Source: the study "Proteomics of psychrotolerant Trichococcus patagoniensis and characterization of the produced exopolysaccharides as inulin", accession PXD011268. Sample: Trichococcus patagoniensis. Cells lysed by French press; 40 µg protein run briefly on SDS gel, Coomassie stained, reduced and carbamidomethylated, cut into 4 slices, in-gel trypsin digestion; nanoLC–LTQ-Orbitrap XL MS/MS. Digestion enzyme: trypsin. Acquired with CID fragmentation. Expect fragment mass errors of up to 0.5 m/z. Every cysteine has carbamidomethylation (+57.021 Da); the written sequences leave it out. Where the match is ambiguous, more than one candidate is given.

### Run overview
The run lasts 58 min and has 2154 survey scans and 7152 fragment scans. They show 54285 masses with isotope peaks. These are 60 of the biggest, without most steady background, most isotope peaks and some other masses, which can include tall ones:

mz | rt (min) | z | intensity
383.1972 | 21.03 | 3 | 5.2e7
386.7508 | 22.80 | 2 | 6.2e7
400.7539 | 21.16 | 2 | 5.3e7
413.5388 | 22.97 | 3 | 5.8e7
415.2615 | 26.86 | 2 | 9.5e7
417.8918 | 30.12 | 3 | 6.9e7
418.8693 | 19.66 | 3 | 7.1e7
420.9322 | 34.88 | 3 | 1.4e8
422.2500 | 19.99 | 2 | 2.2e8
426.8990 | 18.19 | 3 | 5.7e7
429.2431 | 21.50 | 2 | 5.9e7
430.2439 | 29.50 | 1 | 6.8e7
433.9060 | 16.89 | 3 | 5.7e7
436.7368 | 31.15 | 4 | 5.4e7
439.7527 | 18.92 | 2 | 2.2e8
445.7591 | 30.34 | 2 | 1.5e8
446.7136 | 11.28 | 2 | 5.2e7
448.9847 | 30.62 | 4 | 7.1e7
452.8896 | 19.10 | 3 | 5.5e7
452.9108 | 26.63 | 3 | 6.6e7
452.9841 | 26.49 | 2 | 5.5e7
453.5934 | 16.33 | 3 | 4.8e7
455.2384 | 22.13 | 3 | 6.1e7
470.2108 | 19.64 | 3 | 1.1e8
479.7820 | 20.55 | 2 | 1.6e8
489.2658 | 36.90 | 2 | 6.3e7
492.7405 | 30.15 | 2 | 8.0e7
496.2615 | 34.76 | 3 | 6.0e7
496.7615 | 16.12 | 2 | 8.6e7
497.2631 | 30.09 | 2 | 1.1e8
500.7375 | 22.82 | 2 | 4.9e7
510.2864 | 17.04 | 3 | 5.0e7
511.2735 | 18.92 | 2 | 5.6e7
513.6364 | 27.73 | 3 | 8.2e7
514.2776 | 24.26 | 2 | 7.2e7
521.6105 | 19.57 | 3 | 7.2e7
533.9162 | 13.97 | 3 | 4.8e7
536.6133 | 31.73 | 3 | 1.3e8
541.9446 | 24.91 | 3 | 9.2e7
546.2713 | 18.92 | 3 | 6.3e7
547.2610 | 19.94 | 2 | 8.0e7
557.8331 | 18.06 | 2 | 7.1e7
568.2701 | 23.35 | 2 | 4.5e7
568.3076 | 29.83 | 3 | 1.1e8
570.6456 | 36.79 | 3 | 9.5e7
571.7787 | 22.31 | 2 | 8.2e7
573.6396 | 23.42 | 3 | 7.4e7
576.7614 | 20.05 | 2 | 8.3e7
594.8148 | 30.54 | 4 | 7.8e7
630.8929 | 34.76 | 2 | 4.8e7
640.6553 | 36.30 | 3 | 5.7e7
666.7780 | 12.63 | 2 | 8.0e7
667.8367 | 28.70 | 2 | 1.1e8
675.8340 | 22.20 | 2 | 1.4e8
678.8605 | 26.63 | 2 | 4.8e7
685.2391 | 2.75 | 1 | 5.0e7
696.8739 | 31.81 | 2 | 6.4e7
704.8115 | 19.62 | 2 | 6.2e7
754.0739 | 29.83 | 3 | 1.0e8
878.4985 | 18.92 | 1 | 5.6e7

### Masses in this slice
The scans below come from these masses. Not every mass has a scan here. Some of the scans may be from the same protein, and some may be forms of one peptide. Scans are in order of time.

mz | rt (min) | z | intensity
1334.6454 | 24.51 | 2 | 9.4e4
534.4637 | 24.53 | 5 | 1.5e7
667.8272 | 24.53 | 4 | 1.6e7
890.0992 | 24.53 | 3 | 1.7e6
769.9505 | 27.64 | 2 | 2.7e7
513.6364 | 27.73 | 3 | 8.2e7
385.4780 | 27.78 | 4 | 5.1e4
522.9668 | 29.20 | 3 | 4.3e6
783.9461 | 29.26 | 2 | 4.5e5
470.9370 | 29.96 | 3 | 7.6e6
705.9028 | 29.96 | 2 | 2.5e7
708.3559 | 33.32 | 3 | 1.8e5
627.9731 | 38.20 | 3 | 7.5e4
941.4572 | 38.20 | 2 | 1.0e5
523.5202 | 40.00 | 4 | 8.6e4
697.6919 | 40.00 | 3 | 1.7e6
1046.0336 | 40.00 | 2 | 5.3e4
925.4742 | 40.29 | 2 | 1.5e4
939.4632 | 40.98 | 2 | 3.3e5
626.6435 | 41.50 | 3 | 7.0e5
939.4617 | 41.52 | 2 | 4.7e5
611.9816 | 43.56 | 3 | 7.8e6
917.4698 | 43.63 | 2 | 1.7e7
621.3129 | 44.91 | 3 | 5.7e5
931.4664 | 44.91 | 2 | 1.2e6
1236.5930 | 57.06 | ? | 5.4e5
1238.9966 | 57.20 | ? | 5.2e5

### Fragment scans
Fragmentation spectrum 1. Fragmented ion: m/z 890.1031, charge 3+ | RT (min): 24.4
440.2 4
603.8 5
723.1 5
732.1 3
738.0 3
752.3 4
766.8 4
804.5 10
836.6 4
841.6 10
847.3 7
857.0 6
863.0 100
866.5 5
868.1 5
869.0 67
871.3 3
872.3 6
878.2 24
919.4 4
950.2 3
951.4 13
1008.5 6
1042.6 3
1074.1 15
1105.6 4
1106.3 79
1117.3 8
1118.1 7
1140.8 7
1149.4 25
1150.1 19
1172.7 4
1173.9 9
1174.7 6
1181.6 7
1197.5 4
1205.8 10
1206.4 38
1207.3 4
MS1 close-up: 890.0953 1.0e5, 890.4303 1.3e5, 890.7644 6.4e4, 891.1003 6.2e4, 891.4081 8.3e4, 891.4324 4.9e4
Explained peaks: 752.3 -> y6; 603.8 -> y10++; 951.4 -> y16++; 1106.3 -> y19++ +PVL; 1149.4 -> y20++ +S; 1205.8 -> y21++ +L; 804.5 -> y21+++; 1181.6 -> b21++; 872.3 -> y7-NH3; 440.2 -> b4-H2O
Matches:
- EKLSPVLAM(+15.99)M(+15.99)KSDSTEHGFQLCK (90%)
Protein: Aldehyde-alcohol dehydrogenase (C8U37_1337, A0A2T5I843)

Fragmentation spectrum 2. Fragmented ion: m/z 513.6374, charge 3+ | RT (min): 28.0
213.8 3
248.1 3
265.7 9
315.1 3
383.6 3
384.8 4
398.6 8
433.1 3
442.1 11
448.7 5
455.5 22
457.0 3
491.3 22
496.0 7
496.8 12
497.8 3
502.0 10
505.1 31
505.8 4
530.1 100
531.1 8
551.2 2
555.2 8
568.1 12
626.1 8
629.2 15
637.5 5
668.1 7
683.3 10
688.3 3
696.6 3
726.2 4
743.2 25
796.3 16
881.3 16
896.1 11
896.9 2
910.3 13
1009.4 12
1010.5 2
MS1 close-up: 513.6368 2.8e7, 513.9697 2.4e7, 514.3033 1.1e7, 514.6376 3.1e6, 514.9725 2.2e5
Explained peaks: 248.1 -> y2 +TK; 433.1 -> y4 +AN; 530.1 -> y5 +P; 265.7 -> y5++; 629.2 -> y6 +V; 315.1 -> y6++; 743.2 -> y7 +N; 457.0 -> y9++ +GL; 442.1 -> b4; 555.2 -> b5 +L; 626.1 -> b6 +A; 683.3 -> b7 +G; 796.3 -> b8 +L; 398.6 -> b8++; 910.3 -> b9 +N; 455.5 -> b9++; 1009.4 -> b10 +V; 505.1 -> b10++; 726.2 -> y7-NH3; 496.8 -> b10-NH3++ or b10-H2O++; 531.1 -> y5 iso1; 1010.5 -> b10 iso1
Matches:
- KIAELAGLNVPANTK (99%)
Protein: Aldehyde-alcohol dehydrogenase (C8U37_1337, A0A2T5I843)

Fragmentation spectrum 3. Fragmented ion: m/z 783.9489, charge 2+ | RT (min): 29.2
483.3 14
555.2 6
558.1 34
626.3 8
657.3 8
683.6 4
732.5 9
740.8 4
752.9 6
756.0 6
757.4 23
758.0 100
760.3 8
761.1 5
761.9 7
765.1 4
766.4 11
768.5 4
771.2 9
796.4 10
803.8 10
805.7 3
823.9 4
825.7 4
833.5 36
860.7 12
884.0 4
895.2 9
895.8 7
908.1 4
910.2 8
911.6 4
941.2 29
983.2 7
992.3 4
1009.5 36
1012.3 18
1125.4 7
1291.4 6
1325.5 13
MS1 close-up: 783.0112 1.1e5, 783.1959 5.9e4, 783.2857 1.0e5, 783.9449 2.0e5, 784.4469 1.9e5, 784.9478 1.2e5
Compared with scan 2, the neutral mass is about 27.99 Da heavier. The peaks in common include scan 2's b5, b6, b8, b9 and b10. Shifted by that mass: scan 2's y5 to 558.1, y6 to 657.3, y7 to 771.2.
Explained peaks: 558.1 -> y5; 657.3 -> y6 +V; 771.2 -> y7 +N; 941.2 -> y9 +GL; 1012.3 -> y10 +A; 1125.4 -> y11 +L; 1325.5 -> y13 +AE; 555.2 -> b5; 626.3 -> b6 +A; 796.4 -> b8 +GL; 910.2 -> b9 +N; 1009.5 -> b10 +V; 1291.4 -> b13 +PAN; 992.3 -> b10-NH3
Matches:
- KIAELAGLNVPANT(+27.99)K (85%)
Protein: Aldehyde-alcohol dehydrogenase (C8U37_1337, A0A2T5I843)

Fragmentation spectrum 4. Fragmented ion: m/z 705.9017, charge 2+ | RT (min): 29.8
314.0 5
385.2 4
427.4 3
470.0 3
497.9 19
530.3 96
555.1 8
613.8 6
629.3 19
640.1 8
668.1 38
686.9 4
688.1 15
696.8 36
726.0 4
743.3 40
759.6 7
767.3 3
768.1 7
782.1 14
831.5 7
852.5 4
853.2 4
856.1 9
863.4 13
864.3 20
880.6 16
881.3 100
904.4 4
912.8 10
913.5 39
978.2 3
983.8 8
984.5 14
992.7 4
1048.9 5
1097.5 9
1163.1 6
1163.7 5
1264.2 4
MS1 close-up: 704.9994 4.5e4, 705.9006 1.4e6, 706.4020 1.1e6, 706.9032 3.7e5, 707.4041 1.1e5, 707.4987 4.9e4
Relative to scan 2, this peptide measures about 128.10 Da lighter. Shared peaks include scan 2's y5, y6 and y7. Moved by the same mass: scan 2's b4 to 314.0 (b3 here), b6 to 497.9 (b5 here), b7 to 555.1 (b6 here), b8 to 668.1 (b7 here), b9 to 782.1 (b8 here).
Explained peaks: 530.3 -> y5; 629.3 -> y6 +V; 743.3 -> y7 +N; 856.1 -> y8 +L; 913.5 -> y9 +G; 984.5 -> y10 +A; 1097.5 -> y11 +L; 613.8 -> y12++ +E; 314.0 -> b3 +IAE; 497.9 -> b5 +LA; 555.1 -> b6 +G; 668.1 -> b7 +L; 782.1 -> b8 +N; 881.3 -> b9 +V; 1163.7 -> b12 +PAN; 863.4 -> b9-H2O; 864.3 -> b9-NH3; 470.0 -> a5; 696.8 -> parent-H2O++
Matches:
- IAELAGLNVPANTK (99%)
Protein: Aldehyde-alcohol dehydrogenase (C8U37_1337, A0A2T5I843)

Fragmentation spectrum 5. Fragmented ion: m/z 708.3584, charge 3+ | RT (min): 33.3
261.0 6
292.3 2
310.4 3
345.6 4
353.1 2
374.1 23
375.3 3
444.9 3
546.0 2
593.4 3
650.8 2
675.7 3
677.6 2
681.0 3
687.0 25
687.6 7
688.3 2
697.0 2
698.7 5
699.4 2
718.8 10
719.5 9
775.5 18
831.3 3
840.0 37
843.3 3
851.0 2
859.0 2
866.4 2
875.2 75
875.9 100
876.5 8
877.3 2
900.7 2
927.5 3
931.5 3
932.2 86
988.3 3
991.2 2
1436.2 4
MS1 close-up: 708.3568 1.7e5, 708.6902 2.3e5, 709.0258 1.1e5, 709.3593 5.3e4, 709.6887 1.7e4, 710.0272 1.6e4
Explained peaks: 718.8 -> y13++; 775.5 -> y14++ +L; 840.0 -> y15++ +E; 875.9 -> y16++ +A; 932.2 -> y17++ +I; 988.3 -> y18++ +L; 261.0 -> b2 +M(+15.99)L; 374.1 -> b3 +I; 444.9 -> b4 +A; 687.0 -> b6 +EL; 681.0 -> b13++; 866.4 -> y16-H2O++; 375.3 -> b3 iso1
Matches:
- M(+15.99)LIAELPGVGAEYPM(+15.99)SREK (90%)
Protein: Aldehyde-alcohol dehydrogenase (C8U37_1337, A0A2T5I843)

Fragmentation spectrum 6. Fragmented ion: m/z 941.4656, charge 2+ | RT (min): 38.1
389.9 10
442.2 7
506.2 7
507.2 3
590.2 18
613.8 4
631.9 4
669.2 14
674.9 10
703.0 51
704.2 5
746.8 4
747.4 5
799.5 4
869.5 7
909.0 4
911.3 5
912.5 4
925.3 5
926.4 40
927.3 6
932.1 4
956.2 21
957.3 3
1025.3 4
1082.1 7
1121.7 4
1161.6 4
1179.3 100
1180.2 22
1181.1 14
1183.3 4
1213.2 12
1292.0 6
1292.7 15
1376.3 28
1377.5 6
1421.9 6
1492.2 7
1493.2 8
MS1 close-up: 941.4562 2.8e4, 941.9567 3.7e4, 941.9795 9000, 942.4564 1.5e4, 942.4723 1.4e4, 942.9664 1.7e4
Explained peaks: 506.2 -> y4; 669.2 -> y5 +Y; 926.4 -> y8 +GAE; 1025.3 -> y9 +V; 1082.1 -> y10 +G; 1179.3 -> y11 +P; 1292.7 -> y12 +L; 746.8 -> y14++ +AE; 389.9 -> b3 +M(+31.99)LI; 703.0 -> b6 +AEL; 956.2 -> b9 +PGV; 1213.2 -> b12 +GAE; 1376.3 -> b13 +Y; 590.2 -> b5 or y11++; 507.2 -> y4 iso1; 704.2 -> b6 iso1; 927.3 -> y8 iso1; 957.3 -> b9 iso1; 1180.2 -> y11 iso1; 1377.5 -> b13 iso1
Matches:
- M(+31.99)LIAELPGVGAEYPM(+15.99)SR (90%)
Protein: Aldehyde-alcohol dehydrogenase (C8U37_1337, A0A2T5I843)

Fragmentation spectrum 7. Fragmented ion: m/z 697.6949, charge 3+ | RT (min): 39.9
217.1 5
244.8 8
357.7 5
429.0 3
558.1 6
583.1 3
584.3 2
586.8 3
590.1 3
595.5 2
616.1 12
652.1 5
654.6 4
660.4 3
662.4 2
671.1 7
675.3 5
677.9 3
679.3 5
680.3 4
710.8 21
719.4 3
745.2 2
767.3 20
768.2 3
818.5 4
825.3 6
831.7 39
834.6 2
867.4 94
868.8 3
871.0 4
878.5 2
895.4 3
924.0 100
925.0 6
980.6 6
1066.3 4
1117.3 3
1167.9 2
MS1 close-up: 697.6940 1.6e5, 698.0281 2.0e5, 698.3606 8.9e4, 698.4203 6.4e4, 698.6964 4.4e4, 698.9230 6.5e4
Explained peaks: 662.4 -> y12++; 710.8 -> y13++ +P; 767.3 -> y14++ +L; 831.7 -> y15++ +E; 867.4 -> y16++ +A; 924.0 -> y17++ +I; 616.1 -> y17+++; 244.8 -> b2 +ML; 429.0 -> b4 +IA; 558.1 -> b5 +E; 671.1 -> b6 +L; 825.3 -> b8 +PG
Matches:
- MLIAELPGVGAEYPMSREK (99%)
Protein: Aldehyde-alcohol dehydrogenase (C8U37_1337, A0A2T5I843)

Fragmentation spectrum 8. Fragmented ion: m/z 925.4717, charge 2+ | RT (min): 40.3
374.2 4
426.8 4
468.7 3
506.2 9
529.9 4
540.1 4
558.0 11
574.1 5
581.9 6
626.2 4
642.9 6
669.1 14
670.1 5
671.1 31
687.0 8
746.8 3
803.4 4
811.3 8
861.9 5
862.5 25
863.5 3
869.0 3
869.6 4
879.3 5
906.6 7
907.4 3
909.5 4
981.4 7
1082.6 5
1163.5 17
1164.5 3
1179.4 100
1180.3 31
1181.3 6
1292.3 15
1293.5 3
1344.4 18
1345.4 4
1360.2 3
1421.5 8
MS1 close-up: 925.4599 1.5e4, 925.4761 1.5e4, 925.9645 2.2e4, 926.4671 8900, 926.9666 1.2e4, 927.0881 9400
Relative to scan 6, this peptide measures about 31.99 Da lighter. Shared peaks include that scan's y4, y5, y11, y12 and y14++. Shifted by that mass: that scan's b6 to 671.1, b13 to 1344.4.
Explained peaks: 506.2 -> y4; 669.1 -> y5 +Y; 1179.4 -> y11; 1292.3 -> y12 +L; 1421.5 -> y13 +E; 746.8 -> y14++ +A; 803.4 -> y15++ +I; 558.0 -> b5; 671.1 -> b6 +L; 981.4 -> b10; 1344.4 -> b13 +AEY; 540.1 -> b5-H2O; 1163.5 -> b12-H2O; 670.1 -> y5 iso1; 1164.5 -> b12-H2O iso1; 1180.3 -> y11 iso1; 1293.5 -> y12 iso1; 1345.4 -> b13 iso1
Matches:
- MLIAELPGVGAEYPM(+15.99)SR (99%)
Protein: Aldehyde-alcohol dehydrogenase (C8U37_1337, A0A2T5I843)

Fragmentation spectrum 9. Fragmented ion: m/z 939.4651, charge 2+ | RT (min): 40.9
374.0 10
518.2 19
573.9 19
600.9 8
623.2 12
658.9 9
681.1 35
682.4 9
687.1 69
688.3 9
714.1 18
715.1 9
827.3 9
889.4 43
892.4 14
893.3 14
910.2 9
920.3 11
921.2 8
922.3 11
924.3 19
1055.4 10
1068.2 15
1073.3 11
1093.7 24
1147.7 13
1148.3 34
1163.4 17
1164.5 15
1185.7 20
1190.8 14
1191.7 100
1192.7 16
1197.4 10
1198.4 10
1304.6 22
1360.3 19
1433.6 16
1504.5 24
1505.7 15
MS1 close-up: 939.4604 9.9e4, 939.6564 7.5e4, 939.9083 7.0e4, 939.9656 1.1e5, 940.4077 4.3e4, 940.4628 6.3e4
Explained peaks: 518.2 -> y4; 681.1 -> y5 +Y; 1191.7 -> y11; 1304.6 -> y12 +L; 1433.6 -> y13 +E; 1504.5 -> y14 +A; 374.0 -> b3 +M(+15.99)LI; 573.9 -> b5 +AE; 687.1 -> b6 +L; 1068.2 -> b11; 1197.4 -> b12 +E; 1360.3 -> b13 +Y; 920.3 -> y8-H2O; 922.3 -> b9-H2O; 688.3 -> b6 iso1; 1192.7 -> y11 iso1; 1198.4 -> b12 iso1; 1505.7 -> y14 iso1
Matches:
- M(+15.99)LIAELPGVGAEYPMS(+27.99)R (35%)
Protein: Aldehyde-alcohol dehydrogenase (C8U37_1337, A0A2T5I843), if the peptide is right

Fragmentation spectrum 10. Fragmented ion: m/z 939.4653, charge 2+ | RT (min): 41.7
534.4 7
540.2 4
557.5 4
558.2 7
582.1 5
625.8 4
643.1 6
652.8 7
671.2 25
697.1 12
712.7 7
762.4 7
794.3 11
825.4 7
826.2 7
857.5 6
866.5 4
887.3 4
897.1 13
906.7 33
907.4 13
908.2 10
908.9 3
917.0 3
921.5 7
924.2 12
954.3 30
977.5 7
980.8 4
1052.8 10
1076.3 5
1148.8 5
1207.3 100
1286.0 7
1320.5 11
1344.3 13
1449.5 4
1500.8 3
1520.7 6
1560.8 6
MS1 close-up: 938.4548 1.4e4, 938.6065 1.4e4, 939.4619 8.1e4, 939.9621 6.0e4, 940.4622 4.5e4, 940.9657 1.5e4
Compared with scan 8, this peptide measures about 27.99 Da heavier. The peaks in common include scan 8's b5, b6 and b13. Shifted by that mass: that scan's y5 to 697.1, y11 to 1207.3, y12 to 1320.5, y13 to 1449.5.
Explained peaks: 697.1 -> y5; 826.2 -> y6 +E; 897.1 -> y7 +A; 954.3 -> y8 +G; 1207.3 -> y11 +PGV; 1320.5 -> y12 +L; 1449.5 -> y13 +E; 1520.7 -> y14 +A; 558.2 -> b5; 671.2 -> b6 +L; 825.4 -> b8 +PG; 924.2 -> b9 +V; 1344.3 -> b13; 540.2 -> b5-H2O
Matches:
- MLIAELPGVGAEYPM(+15.99)S(+27.99)R (85%)
Protein: Aldehyde-alcohol dehydrogenase (C8U37_1337, A0A2T5I843)

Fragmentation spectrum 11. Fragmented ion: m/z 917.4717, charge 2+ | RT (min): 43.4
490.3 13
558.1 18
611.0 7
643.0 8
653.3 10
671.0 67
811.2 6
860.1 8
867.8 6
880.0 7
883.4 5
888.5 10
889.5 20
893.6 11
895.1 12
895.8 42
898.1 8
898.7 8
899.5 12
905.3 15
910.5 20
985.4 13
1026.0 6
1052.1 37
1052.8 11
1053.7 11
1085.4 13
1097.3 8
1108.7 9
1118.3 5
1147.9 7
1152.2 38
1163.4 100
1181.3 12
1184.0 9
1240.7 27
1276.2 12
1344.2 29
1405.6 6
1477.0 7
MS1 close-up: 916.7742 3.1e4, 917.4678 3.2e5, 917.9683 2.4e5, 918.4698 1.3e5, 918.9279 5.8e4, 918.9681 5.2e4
Against scan 8, this peptide measures about 16.00 Da lighter. Shared peaks include that scan's b5 and b6. Moved by the same mass: scan 8's y4 to 490.3, y11 to 1163.4, y12 to 1276.2, y13 to 1405.6.
Explained peaks: 490.3 -> y4; 910.5 -> y8; 1163.4 -> y11 +PGV; 1276.2 -> y12 +L; 1405.6 -> y13 +E; 558.1 -> b5; 671.0 -> b6 +L; 1052.1 -> b11; 1181.3 -> b12 +E; 643.0 -> a6; 653.3 -> y5 or b6-H2O
Matches:
- MLIAELPGVGAEYPMSR (99%)
Protein: Aldehyde-alcohol dehydrogenase (C8U37_1337, A0A2T5I843)

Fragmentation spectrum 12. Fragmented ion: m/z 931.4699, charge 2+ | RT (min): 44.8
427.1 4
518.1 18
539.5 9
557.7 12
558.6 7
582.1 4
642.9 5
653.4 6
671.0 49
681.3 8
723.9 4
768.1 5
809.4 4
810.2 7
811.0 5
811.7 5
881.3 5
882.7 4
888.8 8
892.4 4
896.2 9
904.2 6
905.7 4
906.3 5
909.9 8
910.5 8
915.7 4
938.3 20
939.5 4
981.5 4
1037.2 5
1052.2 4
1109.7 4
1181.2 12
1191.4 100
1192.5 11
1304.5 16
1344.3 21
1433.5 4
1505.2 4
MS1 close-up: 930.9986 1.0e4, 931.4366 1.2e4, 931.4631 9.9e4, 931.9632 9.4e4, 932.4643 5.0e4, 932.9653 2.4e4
Against scan 10, the neutral mass is about 15.99 Da lighter. Recurring here: that scan's b6 and b13. Moved by the same mass: scan 10's y5 to 681.3, y6 to 810.2, y7 to 881.3, y8 to 938.3, y11 to 1191.4.
Explained peaks: 518.1 -> y4; 681.3 -> y5 +Y; 810.2 -> y6 +E; 881.3 -> y7 +A; 938.3 -> y8 +G; 1037.2 -> y9 +V; 1191.4 -> y11 +PG; 1304.5 -> y12 +L; 1433.5 -> y13 +E; 809.4 -> y15++ +IA; 671.0 -> b6; 768.1 -> b7 +P; 981.5 -> b10 +GVG; 1181.2 -> b12 +AE; 1344.3 -> b13 +Y; 653.4 -> b6-H2O; 906.3 -> b9-H2O; 896.2 -> a9; 1192.5 -> y11 iso1
Matches:
- MLIAELPGVGAEYPMS(+27.99)R (85%)
Protein: Aldehyde-alcohol dehydrogenase (C8U37_1337, A0A2T5I843)

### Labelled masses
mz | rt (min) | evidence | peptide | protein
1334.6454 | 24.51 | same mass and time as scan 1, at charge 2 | EKLSPVLAM(+15.99)M(+15.99)KSDSTEHGFQLCK | Aldehyde-alcohol dehydrogenase (A0A2T5I843)
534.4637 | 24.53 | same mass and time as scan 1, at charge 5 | EKLSPVLAM(+15.99)M(+15.99)KSDSTEHGFQLCK | Aldehyde-alcohol dehydrogenase (A0A2T5I843)
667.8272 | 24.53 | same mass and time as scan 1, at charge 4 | EKLSPVLAM(+15.99)M(+15.99)KSDSTEHGFQLCK | Aldehyde-alcohol dehydrogenase (A0A2T5I843)
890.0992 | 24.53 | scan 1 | EKLSPVLAM(+15.99)M(+15.99)KSDSTEHGFQLCK | Aldehyde-alcohol dehydrogenase (A0A2T5I843)
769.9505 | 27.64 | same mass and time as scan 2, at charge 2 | KIAELAGLNVPANTK | Aldehyde-alcohol dehydrogenase (A0A2T5I843)
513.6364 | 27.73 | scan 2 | KIAELAGLNVPANTK | Aldehyde-alcohol dehydrogenase (A0A2T5I843)
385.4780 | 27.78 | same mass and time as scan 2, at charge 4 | KIAELAGLNVPANTK | Aldehyde-alcohol dehydrogenase (A0A2T5I843)
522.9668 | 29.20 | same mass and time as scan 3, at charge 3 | KIAELAGLNVPANT(+27.99)K | Aldehyde-alcohol dehydrogenase (A0A2T5I843)
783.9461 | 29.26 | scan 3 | KIAELAGLNVPANT(+27.99)K | Aldehyde-alcohol dehydrogenase (A0A2T5I843)
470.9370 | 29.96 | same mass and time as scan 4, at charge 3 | IAELAGLNVPANTK | Aldehyde-alcohol dehydrogenase (A0A2T5I843)
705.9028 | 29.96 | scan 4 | IAELAGLNVPANTK | Aldehyde-alcohol dehydrogenase (A0A2T5I843)
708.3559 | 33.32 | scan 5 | M(+15.99)LIAELPGVGAEYPM(+15.99)SREK | Aldehyde-alcohol dehydrogenase (A0A2T5I843)
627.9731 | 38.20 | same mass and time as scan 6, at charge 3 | M(+31.99)LIAELPGVGAEYPM(+15.99)SR | Aldehyde-alcohol dehydrogenase (A0A2T5I843)
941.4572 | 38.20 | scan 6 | M(+31.99)LIAELPGVGAEYPM(+15.99)SR | Aldehyde-alcohol dehydrogenase (A0A2T5I843)
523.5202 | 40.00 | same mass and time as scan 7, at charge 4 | MLIAELPGVGAEYPMSREK | Aldehyde-alcohol dehydrogenase (A0A2T5I843)
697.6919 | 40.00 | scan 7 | MLIAELPGVGAEYPMSREK | Aldehyde-alcohol dehydrogenase (A0A2T5I843)
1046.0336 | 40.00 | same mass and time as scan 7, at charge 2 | MLIAELPGVGAEYPMSREK | Aldehyde-alcohol dehydrogenase (A0A2T5I843)
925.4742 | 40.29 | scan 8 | MLIAELPGVGAEYPM(+15.99)SR | Aldehyde-alcohol dehydrogenase (A0A2T5I843)
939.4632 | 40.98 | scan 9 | M(+15.99)LIAELPGVGAEYPMS(+27.99)R (only a guess) | Aldehyde-alcohol dehydrogenase (A0A2T5I843), if the peptide is right
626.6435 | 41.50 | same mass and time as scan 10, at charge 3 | MLIAELPGVGAEYPM(+15.99)S(+27.99)R | Aldehyde-alcohol dehydrogenase (A0A2T5I843)
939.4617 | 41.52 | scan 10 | MLIAELPGVGAEYPM(+15.99)S(+27.99)R | Aldehyde-alcohol dehydrogenase (A0A2T5I843)
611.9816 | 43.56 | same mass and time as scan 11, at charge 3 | MLIAELPGVGAEYPMSR | Aldehyde-alcohol dehydrogenase (A0A2T5I843)
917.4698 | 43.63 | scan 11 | MLIAELPGVGAEYPMSR | Aldehyde-alcohol dehydrogenase (A0A2T5I843)
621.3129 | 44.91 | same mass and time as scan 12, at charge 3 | MLIAELPGVGAEYPMS(+27.99)R | Aldehyde-alcohol dehydrogenase (A0A2T5I843)
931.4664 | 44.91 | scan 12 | MLIAELPGVGAEYPMS(+27.99)R | Aldehyde-alcohol dehydrogenase (A0A2T5I843)
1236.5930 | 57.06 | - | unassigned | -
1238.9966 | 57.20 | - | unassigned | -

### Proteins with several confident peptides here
- Scans 1, 2, 3, 4, 5, 6, 7, 8, 10, 11 and 12: 5 peptides of Aldehyde-alcohol dehydrogenase (C8U37_1337, A0A2T5I843). These scans cover residues 317-371 of its 867 residues. Scan 9 may belong here too.